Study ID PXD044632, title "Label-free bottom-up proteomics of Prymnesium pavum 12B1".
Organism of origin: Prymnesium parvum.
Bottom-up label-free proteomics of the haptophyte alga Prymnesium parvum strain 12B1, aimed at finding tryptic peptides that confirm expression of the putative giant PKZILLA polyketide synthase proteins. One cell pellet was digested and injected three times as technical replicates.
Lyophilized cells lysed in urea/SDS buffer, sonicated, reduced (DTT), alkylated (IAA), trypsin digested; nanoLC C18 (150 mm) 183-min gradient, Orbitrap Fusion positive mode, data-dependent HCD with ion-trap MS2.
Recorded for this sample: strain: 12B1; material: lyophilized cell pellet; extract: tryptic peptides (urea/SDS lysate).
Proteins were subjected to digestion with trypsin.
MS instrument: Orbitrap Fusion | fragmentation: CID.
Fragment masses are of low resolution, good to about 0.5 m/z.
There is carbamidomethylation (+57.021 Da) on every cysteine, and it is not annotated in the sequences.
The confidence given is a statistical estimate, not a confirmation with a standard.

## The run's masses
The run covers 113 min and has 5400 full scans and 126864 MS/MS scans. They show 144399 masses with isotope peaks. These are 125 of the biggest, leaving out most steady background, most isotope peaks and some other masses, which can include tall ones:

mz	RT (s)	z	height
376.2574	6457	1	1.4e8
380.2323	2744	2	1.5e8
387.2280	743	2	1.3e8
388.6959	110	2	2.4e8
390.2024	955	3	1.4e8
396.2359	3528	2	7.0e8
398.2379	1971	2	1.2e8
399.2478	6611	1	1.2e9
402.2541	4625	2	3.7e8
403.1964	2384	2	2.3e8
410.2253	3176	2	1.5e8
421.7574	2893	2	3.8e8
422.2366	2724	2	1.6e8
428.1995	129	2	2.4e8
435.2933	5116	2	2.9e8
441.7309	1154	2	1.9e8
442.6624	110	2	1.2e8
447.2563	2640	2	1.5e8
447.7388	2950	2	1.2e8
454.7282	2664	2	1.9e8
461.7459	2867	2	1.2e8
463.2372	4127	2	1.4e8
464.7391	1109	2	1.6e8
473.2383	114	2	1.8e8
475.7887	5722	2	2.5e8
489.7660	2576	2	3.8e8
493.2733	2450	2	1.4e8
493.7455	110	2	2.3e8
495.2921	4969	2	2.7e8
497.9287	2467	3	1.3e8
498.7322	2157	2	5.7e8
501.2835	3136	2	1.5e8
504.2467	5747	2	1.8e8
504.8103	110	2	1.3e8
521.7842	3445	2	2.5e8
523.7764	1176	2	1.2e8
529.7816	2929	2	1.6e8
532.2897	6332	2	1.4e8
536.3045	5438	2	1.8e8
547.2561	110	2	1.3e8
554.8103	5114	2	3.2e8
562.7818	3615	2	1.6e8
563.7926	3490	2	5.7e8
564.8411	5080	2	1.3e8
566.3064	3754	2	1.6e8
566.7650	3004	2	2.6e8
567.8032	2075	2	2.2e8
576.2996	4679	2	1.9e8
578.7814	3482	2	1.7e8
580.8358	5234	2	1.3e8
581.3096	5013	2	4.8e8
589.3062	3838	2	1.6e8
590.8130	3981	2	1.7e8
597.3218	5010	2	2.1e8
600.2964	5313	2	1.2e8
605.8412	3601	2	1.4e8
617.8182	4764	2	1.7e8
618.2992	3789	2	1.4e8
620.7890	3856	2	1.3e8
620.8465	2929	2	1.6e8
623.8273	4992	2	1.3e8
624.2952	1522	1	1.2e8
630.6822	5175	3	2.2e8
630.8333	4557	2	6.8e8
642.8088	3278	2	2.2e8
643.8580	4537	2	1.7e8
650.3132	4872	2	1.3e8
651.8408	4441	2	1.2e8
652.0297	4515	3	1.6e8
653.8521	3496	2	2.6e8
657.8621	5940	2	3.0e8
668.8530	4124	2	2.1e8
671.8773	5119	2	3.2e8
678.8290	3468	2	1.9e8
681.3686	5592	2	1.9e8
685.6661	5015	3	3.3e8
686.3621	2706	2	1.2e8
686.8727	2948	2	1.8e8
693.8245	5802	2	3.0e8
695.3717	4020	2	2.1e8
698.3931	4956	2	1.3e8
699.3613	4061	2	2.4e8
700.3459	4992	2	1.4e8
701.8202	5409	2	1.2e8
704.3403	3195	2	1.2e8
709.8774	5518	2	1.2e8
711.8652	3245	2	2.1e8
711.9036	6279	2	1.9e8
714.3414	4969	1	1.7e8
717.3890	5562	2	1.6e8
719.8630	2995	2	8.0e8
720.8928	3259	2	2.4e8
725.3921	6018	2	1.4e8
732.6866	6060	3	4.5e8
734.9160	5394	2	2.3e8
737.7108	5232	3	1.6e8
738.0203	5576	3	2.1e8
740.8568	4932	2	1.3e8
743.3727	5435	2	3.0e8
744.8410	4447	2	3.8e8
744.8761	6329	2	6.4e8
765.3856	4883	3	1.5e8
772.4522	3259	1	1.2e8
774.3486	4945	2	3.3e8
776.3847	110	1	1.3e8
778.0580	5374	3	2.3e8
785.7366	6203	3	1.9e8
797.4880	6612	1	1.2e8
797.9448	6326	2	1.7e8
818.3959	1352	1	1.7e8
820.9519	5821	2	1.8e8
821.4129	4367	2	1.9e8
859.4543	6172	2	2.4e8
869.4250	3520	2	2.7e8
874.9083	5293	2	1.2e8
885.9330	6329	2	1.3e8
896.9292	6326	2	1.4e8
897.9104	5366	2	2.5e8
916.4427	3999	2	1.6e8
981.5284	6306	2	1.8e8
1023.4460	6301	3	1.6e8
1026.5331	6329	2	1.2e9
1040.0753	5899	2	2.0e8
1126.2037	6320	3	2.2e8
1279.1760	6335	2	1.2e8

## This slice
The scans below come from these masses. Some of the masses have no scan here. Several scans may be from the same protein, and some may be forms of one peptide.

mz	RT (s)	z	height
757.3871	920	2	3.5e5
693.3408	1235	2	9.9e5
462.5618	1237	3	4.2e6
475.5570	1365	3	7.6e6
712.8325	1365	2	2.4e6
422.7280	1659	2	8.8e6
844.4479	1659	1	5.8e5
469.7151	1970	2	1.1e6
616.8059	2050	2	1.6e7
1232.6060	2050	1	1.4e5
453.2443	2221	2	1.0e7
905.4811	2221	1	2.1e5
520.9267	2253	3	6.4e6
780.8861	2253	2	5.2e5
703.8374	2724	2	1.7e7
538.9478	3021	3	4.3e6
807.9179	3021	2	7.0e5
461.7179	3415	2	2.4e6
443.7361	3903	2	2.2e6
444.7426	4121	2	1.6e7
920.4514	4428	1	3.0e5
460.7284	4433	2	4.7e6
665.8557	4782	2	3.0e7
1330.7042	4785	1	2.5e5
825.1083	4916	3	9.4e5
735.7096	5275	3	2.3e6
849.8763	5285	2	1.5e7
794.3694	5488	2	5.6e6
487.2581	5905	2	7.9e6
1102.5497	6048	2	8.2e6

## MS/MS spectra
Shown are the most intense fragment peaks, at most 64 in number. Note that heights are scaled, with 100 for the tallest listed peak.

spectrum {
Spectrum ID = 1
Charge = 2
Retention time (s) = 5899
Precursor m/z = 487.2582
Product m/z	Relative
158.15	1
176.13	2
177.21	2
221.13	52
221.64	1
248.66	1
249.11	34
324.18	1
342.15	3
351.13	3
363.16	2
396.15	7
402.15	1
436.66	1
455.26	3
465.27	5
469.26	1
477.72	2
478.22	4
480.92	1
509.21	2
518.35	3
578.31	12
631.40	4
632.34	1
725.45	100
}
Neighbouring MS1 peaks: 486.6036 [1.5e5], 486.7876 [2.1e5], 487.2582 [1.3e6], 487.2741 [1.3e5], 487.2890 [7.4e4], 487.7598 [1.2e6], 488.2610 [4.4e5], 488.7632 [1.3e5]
Ranked matches:
1. TFFLNFGK 99%
Protein: TolA protein (AB1Y20_022937, A0AB34JES2)
Fragment annotation: 725.45 is y6; 221.13 is a2; 249.11 is b2; 578.31 is y5; 396.15 is b3; 465.27 is y4; 478.22 is parent-H2O++; 351.13 is y3; 509.21 is b4

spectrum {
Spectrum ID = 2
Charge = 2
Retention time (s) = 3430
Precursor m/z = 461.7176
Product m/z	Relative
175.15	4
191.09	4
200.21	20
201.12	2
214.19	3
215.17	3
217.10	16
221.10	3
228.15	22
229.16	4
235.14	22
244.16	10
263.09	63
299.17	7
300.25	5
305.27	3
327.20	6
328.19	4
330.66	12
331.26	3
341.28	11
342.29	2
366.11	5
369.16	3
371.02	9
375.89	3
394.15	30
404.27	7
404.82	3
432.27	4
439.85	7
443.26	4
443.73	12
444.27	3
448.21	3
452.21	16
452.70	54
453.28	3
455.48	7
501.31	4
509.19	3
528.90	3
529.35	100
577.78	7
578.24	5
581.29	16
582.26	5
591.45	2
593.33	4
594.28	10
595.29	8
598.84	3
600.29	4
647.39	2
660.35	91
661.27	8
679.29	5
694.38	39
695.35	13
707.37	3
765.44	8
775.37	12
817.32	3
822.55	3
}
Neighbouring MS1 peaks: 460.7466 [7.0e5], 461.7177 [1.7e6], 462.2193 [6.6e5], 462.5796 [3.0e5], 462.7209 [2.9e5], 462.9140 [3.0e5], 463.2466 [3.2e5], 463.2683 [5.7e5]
Ranked matches:
1. FDMPSTPK 99%
Protein: TolA protein (AB1Y20_022937, A0AB34JES2)
Fragment annotation: 529.35 is y5; 660.35 is y6; 263.09 is b2; 452.70 is parent-H2O++; 394.15 is b3; 235.14 is a2; 217.10 is y4++; 775.37 is y7; 330.66 is y6++; 244.16 is y2; 327.20 is y3-H2O; 578.24 is b5; 679.29 is b6; 366.11 is a3; 432.27 is y4

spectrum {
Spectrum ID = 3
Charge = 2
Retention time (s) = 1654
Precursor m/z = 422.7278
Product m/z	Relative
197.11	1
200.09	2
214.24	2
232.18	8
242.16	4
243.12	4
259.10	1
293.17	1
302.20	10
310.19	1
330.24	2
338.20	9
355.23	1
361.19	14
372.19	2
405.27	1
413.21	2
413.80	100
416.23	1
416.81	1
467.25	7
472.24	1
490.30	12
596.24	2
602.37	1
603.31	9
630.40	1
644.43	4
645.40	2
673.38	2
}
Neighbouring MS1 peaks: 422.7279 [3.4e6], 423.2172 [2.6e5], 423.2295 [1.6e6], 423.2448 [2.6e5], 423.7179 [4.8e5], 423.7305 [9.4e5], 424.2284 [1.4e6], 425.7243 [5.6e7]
Ranked matches:
1. QILEEGR 99%
Protein: TolA protein (AB1Y20_022937, A0AB34JES2)
Fragment annotation: 413.80 is parent-H2O++; 361.19 is y3; 490.30 is y4; 302.20 is y5++; 338.20 is b3-NH3; 603.31 is y5; 232.18 is y2; 467.25 is b4-NH3; 242.16 is b2

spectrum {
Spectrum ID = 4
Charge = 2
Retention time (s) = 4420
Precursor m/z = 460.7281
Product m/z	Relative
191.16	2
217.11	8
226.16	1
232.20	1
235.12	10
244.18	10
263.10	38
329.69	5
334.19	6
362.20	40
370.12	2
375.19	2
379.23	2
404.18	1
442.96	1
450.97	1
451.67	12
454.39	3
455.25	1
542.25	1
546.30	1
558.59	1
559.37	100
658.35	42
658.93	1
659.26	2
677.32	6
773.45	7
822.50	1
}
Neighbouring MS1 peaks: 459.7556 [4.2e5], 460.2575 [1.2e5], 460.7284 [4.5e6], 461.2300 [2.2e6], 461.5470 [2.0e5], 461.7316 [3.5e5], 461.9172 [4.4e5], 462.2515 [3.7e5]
Ranked matches:
1. FDVPSMPK 99%
Protein: TolA protein (AB1Y20_022937, A0AB34JES2)
Fragment annotation: 559.37 is y5; 658.35 is y6; 362.20 is b3; 263.10 is b2; 451.67 is parent-H2O++; 244.18 is y2; 235.12 is a2; 773.45 is y7; 334.19 is a3; 677.32 is b6; 329.69 is y6++; 375.19 is y3; 546.30 is b5

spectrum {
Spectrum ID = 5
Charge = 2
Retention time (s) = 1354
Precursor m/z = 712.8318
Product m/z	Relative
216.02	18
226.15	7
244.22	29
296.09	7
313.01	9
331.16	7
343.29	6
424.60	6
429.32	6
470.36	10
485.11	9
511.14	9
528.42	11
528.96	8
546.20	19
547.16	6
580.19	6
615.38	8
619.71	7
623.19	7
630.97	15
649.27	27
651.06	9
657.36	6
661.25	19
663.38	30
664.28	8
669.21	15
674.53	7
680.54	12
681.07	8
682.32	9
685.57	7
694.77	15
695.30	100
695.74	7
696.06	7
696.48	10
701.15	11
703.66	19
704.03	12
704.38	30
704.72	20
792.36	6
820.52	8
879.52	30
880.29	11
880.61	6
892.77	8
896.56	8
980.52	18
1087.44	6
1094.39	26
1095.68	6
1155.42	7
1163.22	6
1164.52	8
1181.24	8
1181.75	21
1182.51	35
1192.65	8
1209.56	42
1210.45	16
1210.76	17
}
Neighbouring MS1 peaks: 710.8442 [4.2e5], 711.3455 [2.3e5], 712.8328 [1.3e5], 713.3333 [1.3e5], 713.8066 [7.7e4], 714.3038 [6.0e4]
Ranked matches:
1. SKDNTSESFNAPK 99%
Protein: TolA protein (AB1Y20_022937, A0AB34JES2)
Fragment annotation: 1209.56 is y11; 879.52 is y8; 663.38 is y6; 244.22 is y2; 1094.39 is y10; 1181.75 is b11; 546.20 is b5; 216.02 is b2; 980.52 is y9; 1210.45 is y11 isotope; 704.03 is parent-H2O++; 528.42 is b5-H2O; 313.01 is b3-H2O; 615.38 is b6-H2O; 1164.52 is b11-NH3; 1192.65 is y11-NH3; 664.28 is y6 isotope; 331.16 is b3; 226.15 is y2-H2O; 547.16 is b5 isotope; 792.36 is y7; 429.32 is y4

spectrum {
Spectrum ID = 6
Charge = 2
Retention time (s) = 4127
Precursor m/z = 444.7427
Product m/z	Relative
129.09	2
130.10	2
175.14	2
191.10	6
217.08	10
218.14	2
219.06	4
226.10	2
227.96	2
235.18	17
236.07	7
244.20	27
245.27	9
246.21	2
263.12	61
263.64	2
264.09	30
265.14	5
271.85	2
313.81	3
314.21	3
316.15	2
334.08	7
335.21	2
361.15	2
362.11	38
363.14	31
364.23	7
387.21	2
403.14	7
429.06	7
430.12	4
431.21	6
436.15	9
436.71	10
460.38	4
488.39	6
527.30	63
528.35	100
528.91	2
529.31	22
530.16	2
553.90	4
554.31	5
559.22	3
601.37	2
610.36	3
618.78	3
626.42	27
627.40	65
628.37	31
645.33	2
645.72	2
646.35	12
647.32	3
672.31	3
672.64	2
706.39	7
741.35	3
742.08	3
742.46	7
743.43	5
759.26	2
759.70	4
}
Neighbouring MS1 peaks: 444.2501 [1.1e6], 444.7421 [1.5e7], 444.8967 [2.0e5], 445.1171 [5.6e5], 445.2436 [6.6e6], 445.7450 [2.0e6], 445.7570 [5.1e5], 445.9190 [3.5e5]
Ranked matches:
1. FDVPSVPK 99%
Protein: TolA protein (AB1Y20_022937, A0AB34JES2)
Fragment annotation: 528.35 is b5-H2O; 627.40 is b6-H2O; 527.30 is y5; 263.12 is b2; 362.11 is b3; 628.37 is b6-H2O isotope; 244.20 is y2; 626.42 is y6; 235.18 is a2; 436.71 is parent-NH3++; 742.46 is b7; 431.21 is a4; 741.35 is y7; 645.33 is b6; 130.10 is y1-NH3; 129.09 is y1-H2O

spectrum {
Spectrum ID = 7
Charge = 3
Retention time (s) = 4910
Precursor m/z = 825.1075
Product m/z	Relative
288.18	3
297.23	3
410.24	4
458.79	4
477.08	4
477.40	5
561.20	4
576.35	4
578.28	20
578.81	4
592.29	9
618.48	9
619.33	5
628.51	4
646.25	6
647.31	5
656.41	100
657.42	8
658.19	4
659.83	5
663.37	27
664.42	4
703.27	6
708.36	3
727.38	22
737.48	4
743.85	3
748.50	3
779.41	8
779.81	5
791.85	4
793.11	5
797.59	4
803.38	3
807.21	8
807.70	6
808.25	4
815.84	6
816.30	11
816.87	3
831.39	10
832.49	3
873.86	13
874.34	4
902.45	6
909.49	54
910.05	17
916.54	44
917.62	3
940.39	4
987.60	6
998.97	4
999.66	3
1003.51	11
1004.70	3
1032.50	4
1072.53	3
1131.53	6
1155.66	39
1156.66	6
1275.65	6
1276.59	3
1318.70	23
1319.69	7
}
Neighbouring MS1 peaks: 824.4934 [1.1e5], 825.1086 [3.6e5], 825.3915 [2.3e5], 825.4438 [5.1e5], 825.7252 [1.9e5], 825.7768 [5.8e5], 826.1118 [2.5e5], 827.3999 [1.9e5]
Ranked matches:
1. FVPQAIAPSPPAAAPAAPATAVGASSR 90%
Protein: Uncharacterized protein (AB1Y20_013445, A0AB34IFG7)
Fragment annotation: 656.41 is b6; 909.49 is y21++; 916.54 is y10; 1155.66 is y13; 1318.70 is b14; 727.38 is b7; 578.28 is y13++; 873.86 is y20++; 657.42 is b6 isotope; 779.41 is b17++; 1319.69 is b14 isotope; 1156.66 is y13 isotope; 987.60 is y11; 477.40 is y5; 458.79 is y10++; 576.35 is y6; 410.24 is y9++; 917.62 is y10 isotope; 748.50 is y8

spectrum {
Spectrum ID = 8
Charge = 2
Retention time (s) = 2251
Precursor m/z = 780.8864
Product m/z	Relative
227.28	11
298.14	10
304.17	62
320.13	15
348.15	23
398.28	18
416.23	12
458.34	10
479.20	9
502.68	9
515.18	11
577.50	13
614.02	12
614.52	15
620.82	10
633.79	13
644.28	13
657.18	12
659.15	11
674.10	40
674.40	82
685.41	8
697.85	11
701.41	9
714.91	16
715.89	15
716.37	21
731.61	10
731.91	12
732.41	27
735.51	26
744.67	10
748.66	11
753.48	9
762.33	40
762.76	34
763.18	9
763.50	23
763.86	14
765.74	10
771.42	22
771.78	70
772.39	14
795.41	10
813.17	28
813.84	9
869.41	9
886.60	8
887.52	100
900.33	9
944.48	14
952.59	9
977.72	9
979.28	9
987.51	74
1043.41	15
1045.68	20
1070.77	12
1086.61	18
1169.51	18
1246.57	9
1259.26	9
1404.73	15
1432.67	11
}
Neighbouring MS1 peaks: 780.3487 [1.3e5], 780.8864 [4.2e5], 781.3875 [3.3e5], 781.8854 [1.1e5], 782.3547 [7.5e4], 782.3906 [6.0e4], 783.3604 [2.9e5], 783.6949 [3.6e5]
Ranked matches:
1. LLACVSSRPGQCGR 99%
Protein: 40S ribosomal protein S8 (AB1Y20_020373, A0AB34JWR5)
Fragment annotation: 887.52 is b8; 674.40 is y6; 987.51 is y9-NH3; 771.78 is parent-H2O++; 1169.51 is b11; 644.28 is b6; 227.28 is b2; 458.34 is b4; 298.14 is b3; 900.33 is y8-NH3; 869.41 is b8-H2O; 502.68 is y9++; 1246.57 is y11-NH3

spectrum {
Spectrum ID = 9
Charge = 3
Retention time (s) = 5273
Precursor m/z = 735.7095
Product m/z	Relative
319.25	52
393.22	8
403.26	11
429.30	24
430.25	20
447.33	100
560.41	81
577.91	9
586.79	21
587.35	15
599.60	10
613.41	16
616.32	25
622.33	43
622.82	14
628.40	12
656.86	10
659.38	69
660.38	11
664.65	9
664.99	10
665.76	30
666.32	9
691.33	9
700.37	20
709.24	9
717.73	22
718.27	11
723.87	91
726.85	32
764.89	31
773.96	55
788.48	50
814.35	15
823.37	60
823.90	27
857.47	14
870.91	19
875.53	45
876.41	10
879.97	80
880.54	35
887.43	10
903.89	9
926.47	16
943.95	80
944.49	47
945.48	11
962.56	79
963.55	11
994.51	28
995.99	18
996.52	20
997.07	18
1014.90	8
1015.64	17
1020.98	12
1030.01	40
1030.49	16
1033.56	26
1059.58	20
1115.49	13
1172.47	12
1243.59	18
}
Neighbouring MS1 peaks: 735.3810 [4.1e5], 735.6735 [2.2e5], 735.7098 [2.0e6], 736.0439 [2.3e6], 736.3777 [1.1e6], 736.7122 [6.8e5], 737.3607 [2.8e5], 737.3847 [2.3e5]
Ranked matches:
1. ASSDAALKEGELASSEVLQTAK 99%
Protein: TolA protein (AB1Y20_022937, A0AB34JES2)
Fragment annotation: 447.33 is y4; 560.41 is y5; 879.97 is b18++; 943.95 is b19++; 962.56 is y9; 659.38 is y6; 823.37 is b17++; 773.96 is b16++; 319.25 is y3; 788.48 is y7; 875.53 is y8; 622.33 is b13++; 1030.01 is b21++; 764.89 is b16-H2O++; 665.76 is b14++; 994.51 is b20++; 1033.56 is y10; 616.32 is b7; 429.30 is y4-H2O; 586.79 is b12++; 1059.58 is b11; 700.37 is b15-H2O++; 1243.59 is b13; 613.41 is b13-H2O++; 857.47 is y8-H2O; 963.55 is y9 isotope; 660.38 is y6 isotope; 876.41 is y8 isotope; 656.86 is b14-H2O++; 887.43 is y17++; 709.24 is b15++; 577.91 is b12-H2O++

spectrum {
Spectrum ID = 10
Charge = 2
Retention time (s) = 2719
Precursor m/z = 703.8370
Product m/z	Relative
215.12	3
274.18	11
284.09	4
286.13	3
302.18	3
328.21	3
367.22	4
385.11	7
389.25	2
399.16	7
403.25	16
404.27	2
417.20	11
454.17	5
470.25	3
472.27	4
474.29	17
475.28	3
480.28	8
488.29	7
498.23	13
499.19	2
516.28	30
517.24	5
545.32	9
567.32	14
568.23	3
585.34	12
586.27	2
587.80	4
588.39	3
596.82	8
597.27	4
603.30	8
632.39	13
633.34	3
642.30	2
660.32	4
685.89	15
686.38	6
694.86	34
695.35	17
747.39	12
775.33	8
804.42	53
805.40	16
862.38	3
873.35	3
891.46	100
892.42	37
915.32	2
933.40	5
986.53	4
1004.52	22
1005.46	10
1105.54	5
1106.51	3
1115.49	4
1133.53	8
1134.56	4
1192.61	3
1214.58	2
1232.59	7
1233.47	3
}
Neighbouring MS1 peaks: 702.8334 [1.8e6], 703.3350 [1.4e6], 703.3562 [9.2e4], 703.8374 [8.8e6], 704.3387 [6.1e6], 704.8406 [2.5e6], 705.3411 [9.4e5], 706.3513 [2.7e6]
Ranked matches:
1. VDSTLSGDSAAEVR 99%
Protein: TolA protein (AB1Y20_022937, A0AB34JES2)
Fragment annotation: 891.46 is y9; 804.42 is y8; 892.42 is y9 isotope; 694.86 is parent-H2O++; 516.28 is b5; 1004.52 is y10 or b11; 474.29 is y4; 805.40 is y8 isotope; 403.25 is b4 or y3; 632.39 is y6; 498.23 is b5-H2O; 585.34 is b6-H2O; 747.39 is y7; 274.18 is y2 or a3; 545.32 is y5; 596.82 is y12++; 1133.53 is b12; 603.30 is b6; 775.33 is b8; 488.29 is a5; 1232.59 is b13; 517.24 is b5 isotope; 933.40 is b10; 660.32 is b7; 284.09 is b3-H2O; 1115.49 is b12-H2O; 1134.56 is b12 isotope; 873.35 is y9-H2O; 1192.61 is y12; 302.18 is b3; 1233.47 is b13 isotope; 633.34 is y6 isotope; 475.28 is y4 isotope; 215.12 is b2; 862.38 is b9; 642.30 is b7-H2O; 1214.58 is b13-H2O; 499.19 is b5-H2O isotope

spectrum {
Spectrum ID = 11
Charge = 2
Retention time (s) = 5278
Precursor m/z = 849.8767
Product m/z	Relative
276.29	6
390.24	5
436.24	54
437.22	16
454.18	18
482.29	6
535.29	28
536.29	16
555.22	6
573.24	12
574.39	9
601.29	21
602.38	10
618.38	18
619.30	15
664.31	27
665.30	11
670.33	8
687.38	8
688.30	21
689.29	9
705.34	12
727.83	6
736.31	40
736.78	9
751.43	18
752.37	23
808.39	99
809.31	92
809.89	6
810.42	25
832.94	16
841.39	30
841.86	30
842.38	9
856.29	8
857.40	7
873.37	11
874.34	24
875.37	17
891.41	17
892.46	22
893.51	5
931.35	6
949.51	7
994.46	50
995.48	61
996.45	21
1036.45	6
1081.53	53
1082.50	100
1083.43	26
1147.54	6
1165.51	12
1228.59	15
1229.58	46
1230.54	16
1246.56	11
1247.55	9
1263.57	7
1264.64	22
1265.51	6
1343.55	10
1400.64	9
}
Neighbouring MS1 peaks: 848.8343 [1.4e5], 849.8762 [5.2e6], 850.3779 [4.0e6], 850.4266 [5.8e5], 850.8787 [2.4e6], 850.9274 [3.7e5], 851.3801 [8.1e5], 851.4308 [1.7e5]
Ranked matches:
1. LDAGNFSWGSEVCTR 99%
Protein: 40S ribosomal protein S8 (AB1Y20_020373, A0AB34JWR5)
Fragment annotation: 808.39 is y7; 436.24 is y3; 1081.53 is y9; 994.46 is y8; 736.31 is y13++; 841.86 is parent-NH3++; 535.29 is y4; 664.31 is y5; 874.34 is b8-NH3; 688.30 is b7-NH3; 601.29 is b6-NH3; 751.43 is y6; 454.18 is b5-NH3; 618.38 is b6; 875.37 is b8-NH3 isotope; 891.41 is b8; 437.22 is y3 isotope; 1228.59 is y10; 705.34 is b7; 665.30 is y5 isotope; 873.37 is b8-H2O; 1246.56 is b12-NH3; 602.38 is b6-NH3 isotope; 689.29 is b7-NH3 isotope; 1247.55 is b12-NH3 isotope; 687.38 is b7-H2O; 1263.57 is b12; 1147.54 is b11-NH3; 276.29 is y2; 931.35 is b9-NH3

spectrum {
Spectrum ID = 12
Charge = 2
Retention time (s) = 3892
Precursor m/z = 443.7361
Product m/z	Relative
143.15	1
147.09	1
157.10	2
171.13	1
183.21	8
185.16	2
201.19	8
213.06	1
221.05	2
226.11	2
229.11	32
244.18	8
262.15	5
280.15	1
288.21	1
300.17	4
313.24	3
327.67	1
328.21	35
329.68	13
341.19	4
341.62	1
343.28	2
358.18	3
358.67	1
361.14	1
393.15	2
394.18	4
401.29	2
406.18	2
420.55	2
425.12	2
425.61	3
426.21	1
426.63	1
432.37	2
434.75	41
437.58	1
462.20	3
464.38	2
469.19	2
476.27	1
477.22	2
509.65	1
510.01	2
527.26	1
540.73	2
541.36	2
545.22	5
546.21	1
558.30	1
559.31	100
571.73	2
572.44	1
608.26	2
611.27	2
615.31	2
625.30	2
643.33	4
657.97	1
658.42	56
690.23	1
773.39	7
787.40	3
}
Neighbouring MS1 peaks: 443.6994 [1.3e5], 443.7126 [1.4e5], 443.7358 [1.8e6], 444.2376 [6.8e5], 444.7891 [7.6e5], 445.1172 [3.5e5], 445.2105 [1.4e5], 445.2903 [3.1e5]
Ranked matches:
1. LDVPSMPK 99%
Protein: TolA protein (AB1Y20_022937, A0AB34JES2)
Fragment annotation: 559.31 is y5; 658.42 is y6; 434.75 is parent-H2O++; 328.21 is b3; 229.11 is b2; 329.68 is y6++; 201.19 is a2; 244.18 is y2; 773.39 is y7; 300.17 is a3; 643.33 is b6; 358.18 is y3-NH3; 462.20 is y4; 615.31 is a6

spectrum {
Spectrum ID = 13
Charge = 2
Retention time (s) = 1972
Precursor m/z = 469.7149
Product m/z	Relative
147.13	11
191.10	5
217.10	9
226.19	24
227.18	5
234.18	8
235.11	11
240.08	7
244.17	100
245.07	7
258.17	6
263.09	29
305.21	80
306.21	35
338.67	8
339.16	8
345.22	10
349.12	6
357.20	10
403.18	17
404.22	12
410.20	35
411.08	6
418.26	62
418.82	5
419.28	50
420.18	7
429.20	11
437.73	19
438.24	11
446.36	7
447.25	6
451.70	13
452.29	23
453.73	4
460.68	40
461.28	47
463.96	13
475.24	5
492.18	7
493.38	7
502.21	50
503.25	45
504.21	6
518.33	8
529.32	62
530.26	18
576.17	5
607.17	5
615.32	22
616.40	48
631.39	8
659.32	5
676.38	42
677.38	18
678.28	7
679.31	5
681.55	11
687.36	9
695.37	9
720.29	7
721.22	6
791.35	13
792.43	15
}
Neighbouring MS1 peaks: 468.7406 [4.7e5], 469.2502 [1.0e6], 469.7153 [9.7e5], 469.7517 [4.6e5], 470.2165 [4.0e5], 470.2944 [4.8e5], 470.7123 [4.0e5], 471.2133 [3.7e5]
Against scan 2, this peptide measures about 15.99 Da heavier. Shared peaks include scan 2's b2, y2 and y5. Shifted by that mass, divided by the ion's charge: scan 2's b3 to 410.20, b6 to 695.37, y6 to 676.38, y6++ to 338.67, y7 to 791.35.
Ranked matches:
1. FDM[+15.9949]PSTPK 99%
Protein: TolA protein (AB1Y20_022937, A0AB34JES2)
Fragment annotation: 244.17 is y2; 529.32 is y5; 676.38 is y6; 460.68 is parent-H2O++; 410.20 is b3; 263.09 is b2; 226.19 is y2-H2O; 530.26 is y5 isotope; 677.38 is y6 isotope; 792.43 is b7; 791.35 is y7; 147.13 is y1; 235.11 is a2; 345.22 is y3; 695.37 is b6; 338.67 is y6++; 411.08 is b3 isotope; 576.17 is b5-H2O; 659.32 is y6-NH3

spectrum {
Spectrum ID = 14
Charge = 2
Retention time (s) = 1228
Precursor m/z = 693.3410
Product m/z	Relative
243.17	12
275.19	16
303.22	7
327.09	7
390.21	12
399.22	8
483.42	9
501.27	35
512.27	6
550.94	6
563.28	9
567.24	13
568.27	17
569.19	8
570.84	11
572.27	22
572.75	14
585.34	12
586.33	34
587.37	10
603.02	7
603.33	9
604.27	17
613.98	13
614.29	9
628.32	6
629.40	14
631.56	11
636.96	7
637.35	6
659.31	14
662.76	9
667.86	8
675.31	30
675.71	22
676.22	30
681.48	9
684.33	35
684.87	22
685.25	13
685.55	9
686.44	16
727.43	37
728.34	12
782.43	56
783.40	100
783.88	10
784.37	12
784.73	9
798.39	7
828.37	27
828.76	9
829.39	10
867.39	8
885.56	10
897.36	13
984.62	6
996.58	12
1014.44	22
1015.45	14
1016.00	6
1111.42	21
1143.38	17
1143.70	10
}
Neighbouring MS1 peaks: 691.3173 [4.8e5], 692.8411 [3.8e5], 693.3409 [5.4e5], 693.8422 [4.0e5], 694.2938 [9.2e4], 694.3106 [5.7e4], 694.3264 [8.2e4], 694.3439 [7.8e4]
Ranked matches:
1. LEEGETPEPEKK 99%
Protein: 40S ribosomal protein S8 (AB1Y20_020373, A0AB34JWR5)
Fragment annotation: 727.43 is y6; 501.27 is y4; 684.33 is parent-H2O++; 828.37 is y7; 572.27 is y10++; 1014.44 is y9; 1111.42 is b10; 1143.38 is y10; 275.19 is y2; 1015.45 is y9 isotope; 659.31 is b6; 728.34 is y6 isotope; 243.17 is b2; 867.39 is b8-H2O; 636.96 is y11++

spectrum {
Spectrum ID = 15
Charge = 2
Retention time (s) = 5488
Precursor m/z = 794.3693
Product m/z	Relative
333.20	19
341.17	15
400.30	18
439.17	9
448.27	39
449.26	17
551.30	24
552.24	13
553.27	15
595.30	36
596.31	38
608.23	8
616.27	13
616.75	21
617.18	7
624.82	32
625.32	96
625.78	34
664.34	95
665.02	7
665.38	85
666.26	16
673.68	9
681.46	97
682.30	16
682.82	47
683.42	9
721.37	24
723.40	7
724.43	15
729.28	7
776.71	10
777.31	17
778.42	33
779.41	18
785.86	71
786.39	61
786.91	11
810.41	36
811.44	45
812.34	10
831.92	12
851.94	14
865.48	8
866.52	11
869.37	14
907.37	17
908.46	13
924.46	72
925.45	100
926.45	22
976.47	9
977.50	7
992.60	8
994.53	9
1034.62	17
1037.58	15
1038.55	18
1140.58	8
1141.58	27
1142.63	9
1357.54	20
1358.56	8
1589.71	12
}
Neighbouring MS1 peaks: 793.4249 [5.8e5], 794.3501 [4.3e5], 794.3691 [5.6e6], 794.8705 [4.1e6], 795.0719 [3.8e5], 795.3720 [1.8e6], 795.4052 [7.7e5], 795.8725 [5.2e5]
Ranked matches:
1. [-17.0265]-QLDPNLNSQFDTGR 99%
Protein: 40S ribosomal protein S8 (AB1Y20_020373, A0AB34JWR5)
Fragment annotation: 664.34 is b6; 924.46 is y8; 785.86 is parent-H2O++; 682.82 is y12++; 448.27 is y4; 810.41 is y7; 595.30 is y5; 778.42 is b7; 624.82 is y11++; 551.30 is b5; 333.20 is y3; 779.41 is b7 isotope; 907.37 is y8-NH3; 1037.58 is y9; 976.47 is b9-NH3; 865.48 is b8; 1140.58 is b10; 977.50 is b9-NH3 isotope; 723.40 is y6

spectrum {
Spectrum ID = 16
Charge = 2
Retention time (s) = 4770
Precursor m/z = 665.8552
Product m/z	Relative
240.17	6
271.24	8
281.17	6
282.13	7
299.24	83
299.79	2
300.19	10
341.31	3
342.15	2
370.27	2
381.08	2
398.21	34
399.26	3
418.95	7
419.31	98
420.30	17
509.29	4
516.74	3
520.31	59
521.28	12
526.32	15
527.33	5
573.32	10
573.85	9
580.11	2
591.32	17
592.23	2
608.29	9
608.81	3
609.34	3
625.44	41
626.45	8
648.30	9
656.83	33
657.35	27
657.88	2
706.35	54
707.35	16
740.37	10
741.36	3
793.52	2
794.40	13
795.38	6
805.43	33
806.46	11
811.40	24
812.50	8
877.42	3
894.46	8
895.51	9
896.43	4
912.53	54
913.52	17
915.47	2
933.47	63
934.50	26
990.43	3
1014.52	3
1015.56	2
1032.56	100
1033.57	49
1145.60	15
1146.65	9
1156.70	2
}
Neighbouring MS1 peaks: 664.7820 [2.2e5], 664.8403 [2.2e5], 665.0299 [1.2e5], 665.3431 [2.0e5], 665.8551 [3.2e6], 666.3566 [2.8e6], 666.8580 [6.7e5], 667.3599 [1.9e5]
Ranked matches:
1. NAIVQVDATPFR 99%
Protein: 40S ribosomal protein S8 (AB1Y20_020373, A0AB34JWR5)
Fragment annotation: 1032.56 is y9; 419.31 is y3; 299.24 is b3; 933.47 is y8; 520.31 is y4; 706.35 is y6; 912.53 is b9; 1033.57 is y9 isotope; 625.44 is b6; 398.21 is b4; 805.43 is y7; 656.83 is parent-H2O++; 934.50 is y8 isotope; 811.40 is b8; 913.52 is b9 isotope; 591.32 is y5; 420.30 is y3 isotope; 707.35 is y6 isotope; 526.32 is b5; 1145.60 is y10; 794.40 is b8-NH3; 521.28 is y4 isotope; 806.46 is y7 isotope; 740.37 is b7; 573.32 is y5-H2O or y10++; 608.29 is b6-NH3; 895.51 is b9-NH3; 1146.65 is y10 isotope; 626.45 is b6 isotope; 812.50 is b8 isotope; 271.24 is a3; 894.46 is b9-H2O; 282.13 is b3-NH3; 281.17 is b3-H2O; 795.38 is b8-NH3 isotope; 527.33 is b5 isotope; 896.43 is b9-NH3 isotope; 509.29 is b5-NH3; 741.36 is b7 isotope; 399.26 is b4 isotope; 608.81 is y11++; 516.74 is y9++; 1014.52 is y9-H2O; 1156.70 is b11; 915.47 is y8-H2O; 592.23 is y5 isotope; 370.27 is a4; 793.52 is b8-H2O

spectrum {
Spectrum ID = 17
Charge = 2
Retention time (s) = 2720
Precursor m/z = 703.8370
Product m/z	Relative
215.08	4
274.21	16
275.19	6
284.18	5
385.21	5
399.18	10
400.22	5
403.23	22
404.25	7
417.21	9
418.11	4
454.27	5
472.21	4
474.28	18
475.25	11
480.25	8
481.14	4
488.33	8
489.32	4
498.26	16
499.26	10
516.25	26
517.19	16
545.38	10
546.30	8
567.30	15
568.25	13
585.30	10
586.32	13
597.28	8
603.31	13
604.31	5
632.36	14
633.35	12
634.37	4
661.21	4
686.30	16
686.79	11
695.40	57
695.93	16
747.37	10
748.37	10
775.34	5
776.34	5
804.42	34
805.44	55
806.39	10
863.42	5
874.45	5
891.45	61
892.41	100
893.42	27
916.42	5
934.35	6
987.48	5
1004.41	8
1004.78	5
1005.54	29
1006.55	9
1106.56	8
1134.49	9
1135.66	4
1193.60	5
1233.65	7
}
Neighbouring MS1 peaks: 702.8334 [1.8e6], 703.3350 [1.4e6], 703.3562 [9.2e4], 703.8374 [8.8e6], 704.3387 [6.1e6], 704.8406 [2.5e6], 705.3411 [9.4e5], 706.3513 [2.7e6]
Same precursor as scan 10 and at about the same time. Shared peaks include scan 10's b8, y4, y5, y6, y7, y8, y9 and y12++.
Ranked matches:
1. VDSTLSGDSAAEVR 99%
Protein: TolA protein (AB1Y20_022937, A0AB34JES2)
Fragment annotation: 891.45 is y9; 804.42 is y8; 516.25 is b5; 403.23 is b4 or y3; 474.28 is y4; 274.21 is y2 or a3; 498.26 is b5-H2O; 632.36 is y6; 603.31 is b6; 586.32 is b6-NH3; 545.38 is y5; 585.30 is b6-H2O; 747.37 is y7; 597.28 is y12++; 488.33 is a5; 284.18 is b3-H2O; 775.34 is b8; 604.31 is b6 isotope; 916.42 is b10-NH3; 874.45 is y9-NH3; 215.08 is b2

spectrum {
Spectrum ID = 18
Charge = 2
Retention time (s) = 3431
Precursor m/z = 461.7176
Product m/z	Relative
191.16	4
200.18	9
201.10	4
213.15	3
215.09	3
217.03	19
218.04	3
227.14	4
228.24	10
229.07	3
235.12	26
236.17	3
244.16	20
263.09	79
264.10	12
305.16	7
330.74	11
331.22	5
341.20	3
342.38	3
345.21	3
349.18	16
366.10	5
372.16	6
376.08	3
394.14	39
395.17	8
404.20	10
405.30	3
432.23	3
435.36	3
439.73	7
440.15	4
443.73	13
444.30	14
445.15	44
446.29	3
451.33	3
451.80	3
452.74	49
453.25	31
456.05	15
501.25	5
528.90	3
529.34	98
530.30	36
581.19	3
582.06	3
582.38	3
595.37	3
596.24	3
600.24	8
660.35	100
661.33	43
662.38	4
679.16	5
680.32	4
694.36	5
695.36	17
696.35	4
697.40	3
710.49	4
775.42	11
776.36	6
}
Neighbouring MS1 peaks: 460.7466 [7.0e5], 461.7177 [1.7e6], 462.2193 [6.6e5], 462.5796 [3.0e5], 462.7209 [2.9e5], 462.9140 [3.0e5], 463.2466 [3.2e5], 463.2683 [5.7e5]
Same precursor as scan 2 and at about the same time. The peaks in common include scan 2's b2, b3, y2, y4, y5, y6, y6++ and y7.
Ranked matches:
1. FDMPSTPK 99%
Protein: TolA protein (AB1Y20_022937, A0AB34JES2)
Fragment annotation: 660.35 is y6; 529.34 is y5; 263.09 is b2; 452.74 is parent-H2O++; 661.33 is y6 isotope; 394.14 is b3; 530.30 is y5 isotope; 235.12 is a2; 244.16 is y2; 775.42 is y7; 330.74 is y6++; 395.17 is b3 isotope; 776.36 is b7; 366.10 is a3; 227.14 is y2-NH3; 345.21 is y3; 376.08 is b3-H2O; 432.23 is y4

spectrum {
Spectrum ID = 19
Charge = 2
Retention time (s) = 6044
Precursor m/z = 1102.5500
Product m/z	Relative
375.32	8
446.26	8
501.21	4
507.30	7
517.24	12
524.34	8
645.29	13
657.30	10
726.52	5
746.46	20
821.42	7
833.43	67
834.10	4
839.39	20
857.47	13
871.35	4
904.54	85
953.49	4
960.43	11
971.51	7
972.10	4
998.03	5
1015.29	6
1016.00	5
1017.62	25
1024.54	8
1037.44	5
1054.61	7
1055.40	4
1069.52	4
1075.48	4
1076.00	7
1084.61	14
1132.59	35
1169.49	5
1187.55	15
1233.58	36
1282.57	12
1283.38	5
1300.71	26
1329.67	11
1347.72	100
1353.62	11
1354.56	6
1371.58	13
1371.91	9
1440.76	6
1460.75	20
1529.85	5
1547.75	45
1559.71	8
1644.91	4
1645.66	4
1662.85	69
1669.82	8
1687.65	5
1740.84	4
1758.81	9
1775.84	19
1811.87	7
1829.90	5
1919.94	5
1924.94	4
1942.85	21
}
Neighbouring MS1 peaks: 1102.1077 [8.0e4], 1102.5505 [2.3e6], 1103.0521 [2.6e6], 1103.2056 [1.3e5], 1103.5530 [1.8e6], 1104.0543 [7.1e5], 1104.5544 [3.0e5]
Ranked matches:
1. GVQGSIDSLNTDIASTQAALDK 99%
Protein: TolA protein (AB1Y20_022937, A0AB34JES2)
Fragment annotation: 1347.72 is y13; 904.54 is y9; 1662.85 is y16; 833.43 is y8; 1547.75 is y15; 1233.58 is y12; 1132.59 is y11; 1300.71 is b13; 1017.62 is y10; 1942.85 is b20; 839.39 is b9-H2O; 1460.75 is y14; 746.46 is y7; 1775.84 is y17; 1187.55 is b12; 857.47 is b9; 1371.58 is b14; 645.29 is y6; 517.24 is y5; 1282.57 is b13-H2O; 960.43 is y19++; 1353.62 is b14-H2O; 1329.67 is y13-H2O; 657.30 is b7; 1758.81 is b18; 446.26 is y4; 1024.54 is y20++; 524.34 is b6-H2O; 375.32 is y3; 1669.82 is b17-H2O; 1559.71 is b16; 1054.61 is b11-H2O; 1811.87 is b19-H2O; 971.51 is b10; 1440.76 is b15-H2O; 1169.49 is b12-H2O; 1529.85 is y15-H2O; 1919.94 is y19; 1283.38 is b13-H2O isotope; 1829.90 is b19; 1740.84 is b18-H2O; 953.49 is b10-H2O; 1924.94 is b20-H2O; 1644.91 is y16-H2O

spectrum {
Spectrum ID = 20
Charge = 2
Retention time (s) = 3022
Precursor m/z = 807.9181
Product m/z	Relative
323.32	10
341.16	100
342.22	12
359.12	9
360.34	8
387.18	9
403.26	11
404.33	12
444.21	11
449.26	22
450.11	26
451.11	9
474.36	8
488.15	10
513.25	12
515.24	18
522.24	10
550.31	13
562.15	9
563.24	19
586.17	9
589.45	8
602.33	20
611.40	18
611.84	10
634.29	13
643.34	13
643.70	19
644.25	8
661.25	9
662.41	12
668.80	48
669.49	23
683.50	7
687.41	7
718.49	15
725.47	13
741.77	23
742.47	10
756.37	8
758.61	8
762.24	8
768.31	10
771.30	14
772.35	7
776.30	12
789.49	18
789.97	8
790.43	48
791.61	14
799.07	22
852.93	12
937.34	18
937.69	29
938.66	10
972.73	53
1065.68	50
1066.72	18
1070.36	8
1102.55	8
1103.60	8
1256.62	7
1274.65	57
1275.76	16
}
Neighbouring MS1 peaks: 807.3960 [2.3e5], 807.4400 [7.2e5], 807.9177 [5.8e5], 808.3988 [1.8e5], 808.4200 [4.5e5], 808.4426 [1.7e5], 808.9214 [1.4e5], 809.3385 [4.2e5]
Ranked matches:
1. YDDGVKEPVVTAPPK 99%
Protein: TolA protein (AB1Y20_022937, A0AB34JES2)
Fragment annotation: 341.16 is y3; 1274.65 is b12; 1065.68 is y10; 790.43 is b7-NH3 or y8-H2O; 668.80 is y13++; 937.69 is y9; 799.07 is parent-H2O++; 611.40 is y12++; 789.49 is b7-H2O; 1066.72 is y10 isotope; 1275.76 is b12 isotope; 550.31 is b5; 513.25 is y5; 522.24 is a5; 323.32 is y3-H2O; 938.66 is y9 isotope; 661.25 is b6-NH3; 1102.55 is b10; 1256.62 is b12-H2O

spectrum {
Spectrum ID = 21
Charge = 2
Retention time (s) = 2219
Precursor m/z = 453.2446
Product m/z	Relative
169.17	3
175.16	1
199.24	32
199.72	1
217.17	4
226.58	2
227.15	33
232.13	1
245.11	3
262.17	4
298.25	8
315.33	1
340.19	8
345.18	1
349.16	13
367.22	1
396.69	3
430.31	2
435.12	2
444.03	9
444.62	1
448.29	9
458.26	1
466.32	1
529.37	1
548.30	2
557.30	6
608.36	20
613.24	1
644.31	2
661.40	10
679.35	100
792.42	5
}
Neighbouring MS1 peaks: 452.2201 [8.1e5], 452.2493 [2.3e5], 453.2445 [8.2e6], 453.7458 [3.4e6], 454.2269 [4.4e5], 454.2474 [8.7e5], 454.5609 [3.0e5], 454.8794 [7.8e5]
Compared with scan 8, this peptide measures about 655.28 Da lighter. Recurring here: that scan's b2, b3, b4 and b6.
Ranked matches:
1. LLACVSSR 99%
Protein: 40S ribosomal protein S8 (AB1Y20_020373, A0AB34JWR5)
Fragment annotation: 679.35 is y6; 227.15 is b2; 199.24 is a2; 608.36 is y5; 349.16 is y3; 661.40 is y6-H2O; 444.03 is parent-H2O++; 448.29 is y4; 340.19 is y6++; 298.25 is b3; 557.30 is b5; 792.42 is y7; 262.17 is y2; 245.11 is y2-NH3; 396.69 is y7++; 644.31 is b6; 175.16 is y1; 458.26 is b4

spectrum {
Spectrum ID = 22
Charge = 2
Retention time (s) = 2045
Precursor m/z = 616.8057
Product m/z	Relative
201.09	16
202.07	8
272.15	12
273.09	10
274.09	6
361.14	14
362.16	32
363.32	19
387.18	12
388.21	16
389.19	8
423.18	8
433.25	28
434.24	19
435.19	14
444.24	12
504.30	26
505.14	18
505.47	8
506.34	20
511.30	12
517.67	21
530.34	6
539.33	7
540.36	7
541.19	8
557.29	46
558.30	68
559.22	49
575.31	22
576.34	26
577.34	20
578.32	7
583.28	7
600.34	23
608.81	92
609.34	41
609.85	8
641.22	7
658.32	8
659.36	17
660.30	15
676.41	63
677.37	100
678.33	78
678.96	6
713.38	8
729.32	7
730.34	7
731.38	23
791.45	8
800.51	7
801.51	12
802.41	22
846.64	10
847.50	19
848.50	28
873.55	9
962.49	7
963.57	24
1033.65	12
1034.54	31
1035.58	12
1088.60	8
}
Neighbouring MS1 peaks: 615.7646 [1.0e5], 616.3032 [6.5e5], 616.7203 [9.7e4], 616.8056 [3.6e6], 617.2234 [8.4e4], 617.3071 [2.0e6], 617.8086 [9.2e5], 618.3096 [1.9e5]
Ranked matches:
1. AEADGITAAANTK 99%
Protein: TolA protein (AB1Y20_022937, A0AB34JES2)
Fragment annotation: 558.30 is y6-NH3; 676.41 is y7; 557.29 is b6; 362.16 is y3; 433.25 is y4; 504.30 is y5; 575.31 is y6; 659.36 is y7-NH3; 201.09 is b2; 387.18 is b4; 272.15 is b3; 444.24 is b5; 539.33 is b6-H2O; 800.51 is b9; 729.32 is b8

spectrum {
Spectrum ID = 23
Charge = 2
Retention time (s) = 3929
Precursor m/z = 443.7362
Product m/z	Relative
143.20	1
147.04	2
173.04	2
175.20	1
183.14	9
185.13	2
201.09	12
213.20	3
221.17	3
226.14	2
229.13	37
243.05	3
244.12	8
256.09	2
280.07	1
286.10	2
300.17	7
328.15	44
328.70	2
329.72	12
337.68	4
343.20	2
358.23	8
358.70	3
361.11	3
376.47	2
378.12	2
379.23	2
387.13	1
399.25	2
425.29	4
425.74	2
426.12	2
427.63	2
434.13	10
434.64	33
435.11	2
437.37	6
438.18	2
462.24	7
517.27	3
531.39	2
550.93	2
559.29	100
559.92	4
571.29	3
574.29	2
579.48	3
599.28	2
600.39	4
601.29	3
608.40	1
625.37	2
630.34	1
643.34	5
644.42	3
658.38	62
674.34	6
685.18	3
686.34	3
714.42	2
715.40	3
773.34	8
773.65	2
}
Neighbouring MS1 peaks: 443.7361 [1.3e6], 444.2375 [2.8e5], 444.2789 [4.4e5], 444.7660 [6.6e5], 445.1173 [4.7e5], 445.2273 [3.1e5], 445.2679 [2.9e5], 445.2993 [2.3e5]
Same precursor as scan 12. Recurring here: that scan's b3, b6, y2, y4, y5, y6, y6++ and y7.
Ranked matches:
1. LDVPSMPK 99%
Protein: TolA protein (AB1Y20_022937, A0AB34JES2)
Fragment annotation: 559.29 is y5; 658.38 is y6; 328.15 is b3; 229.13 is b2; 434.64 is parent-H2O++; 201.09 is a2; 329.72 is y6++; 358.23 is y3-NH3; 244.12 is y2; 773.34 is y7; 462.24 is y4; 300.17 is a3; 643.34 is b6; 425.29 is b4; 147.04 is y1; 625.37 is b6-H2O

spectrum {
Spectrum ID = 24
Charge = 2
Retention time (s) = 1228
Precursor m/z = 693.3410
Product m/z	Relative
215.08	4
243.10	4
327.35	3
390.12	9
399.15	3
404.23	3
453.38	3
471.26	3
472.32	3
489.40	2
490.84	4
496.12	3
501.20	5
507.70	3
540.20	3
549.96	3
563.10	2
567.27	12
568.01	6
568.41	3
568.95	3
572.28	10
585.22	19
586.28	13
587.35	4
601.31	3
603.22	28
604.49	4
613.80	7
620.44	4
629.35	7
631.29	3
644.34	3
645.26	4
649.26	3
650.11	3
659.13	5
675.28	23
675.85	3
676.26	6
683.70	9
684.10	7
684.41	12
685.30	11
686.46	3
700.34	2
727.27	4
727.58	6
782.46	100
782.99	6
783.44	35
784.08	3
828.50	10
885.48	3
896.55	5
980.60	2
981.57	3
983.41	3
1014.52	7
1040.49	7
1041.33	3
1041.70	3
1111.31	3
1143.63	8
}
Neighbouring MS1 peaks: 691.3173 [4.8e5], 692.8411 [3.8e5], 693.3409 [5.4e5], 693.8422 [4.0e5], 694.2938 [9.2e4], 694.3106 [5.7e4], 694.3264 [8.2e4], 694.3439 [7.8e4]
The same precursor as scan 14 and at about the same time. The peaks in common include scan 14's b2, y4, y7, y9, y10 and y10++.
Ranked matches:
1. LEEGETPEPEKK 90%
2. SASVGSNPPPTSQR as its M+1 isotope 5%
More than one sequence is compatible with the scan.
Protein: 40S ribosomal protein S8 (AB1Y20_020373, A0AB34JWR5)
Fragment annotation, assuming the first: 684.41 is parent-H2O++; 572.28 is y10++; 828.50 is y7; 1143.63 is y10; 1014.52 is y9; 501.20 is y4; 243.10 is b2; 215.08 is a2; 885.48 is b8; 404.23 is y3; 540.20 is b5-H2O

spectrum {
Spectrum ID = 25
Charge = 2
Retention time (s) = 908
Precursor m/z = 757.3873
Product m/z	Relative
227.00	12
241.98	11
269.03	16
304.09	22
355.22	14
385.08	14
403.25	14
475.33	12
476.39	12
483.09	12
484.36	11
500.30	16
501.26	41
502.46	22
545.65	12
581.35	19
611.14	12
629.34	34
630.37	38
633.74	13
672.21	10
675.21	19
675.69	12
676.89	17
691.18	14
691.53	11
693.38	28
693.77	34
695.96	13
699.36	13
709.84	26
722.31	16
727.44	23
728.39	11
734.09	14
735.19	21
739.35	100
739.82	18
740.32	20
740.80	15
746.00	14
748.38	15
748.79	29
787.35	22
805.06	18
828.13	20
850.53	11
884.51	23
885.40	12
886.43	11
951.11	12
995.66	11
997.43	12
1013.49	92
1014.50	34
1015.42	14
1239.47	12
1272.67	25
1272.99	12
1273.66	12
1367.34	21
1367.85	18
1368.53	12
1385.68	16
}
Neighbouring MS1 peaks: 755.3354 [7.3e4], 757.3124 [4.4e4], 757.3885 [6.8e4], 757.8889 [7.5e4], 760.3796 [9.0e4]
Relative to scan 14, the neutral mass is about 128.09 Da heavier. Recurring here: scan 14's y4, y6 and y9. Shifted by that mass: that scan's b6 to 787.35 (b7 here), b10 to 1239.47 (b11 here).
Ranked matches:
1. KLEEGETPEPEKK 98%
Protein: 40S ribosomal protein S8 (AB1Y20_020373, A0AB34JWR5)
Fragment annotation: 1013.49 is b9; 501.26 is y4; 630.37 is y5; 1014.50 is y9; 693.77 is y12++; 1272.67 is y11; 884.51 is b8; 727.44 is y6; 787.35 is b7; 1385.68 is y12; 500.30 is b4; 748.38 is parent-H2O++; 1015.42 is y9 isotope; 1239.47 is b11; 885.40 is b8 isotope; 728.39 is y6 isotope; 484.36 is y4-NH3

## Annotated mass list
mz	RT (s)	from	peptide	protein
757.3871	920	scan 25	KLEEGETPEPEKK	40S ribosomal protein S8 (A0AB34JWR5)
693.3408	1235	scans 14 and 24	LEEGETPEPEKK	40S ribosomal protein S8 (A0AB34JWR5)
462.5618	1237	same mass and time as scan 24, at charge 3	LEEGETPEPEKK	40S ribosomal protein S8 (A0AB34JWR5)
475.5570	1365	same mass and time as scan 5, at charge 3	SKDNTSESFNAPK	TolA protein (A0AB34JES2)
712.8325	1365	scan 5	SKDNTSESFNAPK	TolA protein (A0AB34JES2)
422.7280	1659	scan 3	QILEEGR	TolA protein (A0AB34JES2)
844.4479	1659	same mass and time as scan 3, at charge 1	QILEEGR	TolA protein (A0AB34JES2)
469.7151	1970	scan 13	FDM[+15.9949]PSTPK	TolA protein (A0AB34JES2)
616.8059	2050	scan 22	AEADGITAAANTK	TolA protein (A0AB34JES2)
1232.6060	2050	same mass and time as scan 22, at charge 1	AEADGITAAANTK	TolA protein (A0AB34JES2)
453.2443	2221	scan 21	LLACVSSR	40S ribosomal protein S8 (A0AB34JWR5)
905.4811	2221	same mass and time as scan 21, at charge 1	LLACVSSR	40S ribosomal protein S8 (A0AB34JWR5)
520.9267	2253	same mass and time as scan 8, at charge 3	LLACVSSRPGQCGR	40S ribosomal protein S8 (A0AB34JWR5)
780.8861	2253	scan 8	LLACVSSRPGQCGR	40S ribosomal protein S8 (A0AB34JWR5)
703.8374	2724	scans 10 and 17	VDSTLSGDSAAEVR	TolA protein (A0AB34JES2)
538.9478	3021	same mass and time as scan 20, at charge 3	YDDGVKEPVVTAPPK	TolA protein (A0AB34JES2)
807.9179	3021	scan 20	YDDGVKEPVVTAPPK	TolA protein (A0AB34JES2)
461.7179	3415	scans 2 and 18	FDMPSTPK	TolA protein (A0AB34JES2)
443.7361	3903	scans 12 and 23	LDVPSMPK	TolA protein (A0AB34JES2)
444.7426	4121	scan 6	FDVPSVPK	TolA protein (A0AB34JES2)
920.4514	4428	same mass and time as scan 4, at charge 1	FDVPSMPK	TolA protein (A0AB34JES2)
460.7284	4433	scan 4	FDVPSMPK	TolA protein (A0AB34JES2)
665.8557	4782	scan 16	NAIVQVDATPFR	40S ribosomal protein S8 (A0AB34JWR5)
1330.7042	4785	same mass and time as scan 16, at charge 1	NAIVQVDATPFR	40S ribosomal protein S8 (A0AB34JWR5)
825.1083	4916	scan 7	FVPQAIAPSPPAAAPAAPATAVGASSR	Uncharacterized protein (A0AB34IFG7)
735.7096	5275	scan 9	ASSDAALKEGELASSEVLQTAK	TolA protein (A0AB34JES2)
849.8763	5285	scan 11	LDAGNFSWGSEVCTR	40S ribosomal protein S8 (A0AB34JWR5)
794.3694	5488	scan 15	[-17.0265]-QLDPNLNSQFDTGR	40S ribosomal protein S8 (A0AB34JWR5)
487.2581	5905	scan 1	TFFLNFGK	TolA protein (A0AB34JES2)
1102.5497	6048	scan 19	GVQGSIDSLNTDIASTQAALDK	TolA protein (A0AB34JES2)

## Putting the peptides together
- Scans 1, 2, 3, 4, 5, 6, 9, 10, 12, 13, 17, 18, 19, 20, 22 and 23: 12 peptides of TolA protein (AB1Y20_022937, A0AB34JES2). These scans cover residues 149-163, 280-316, 333-340, 394-449 and 477-506 of its 613 residues.
- Scans 8, 11, 14, 15, 16, 21, 24 and 25: 7 peptides of 40S ribosomal protein S8 (AB1Y20_020373, A0AB34JWR5). These scans cover residues 60-74, 99-110, 127-139 and 156-183 of its 206 residues.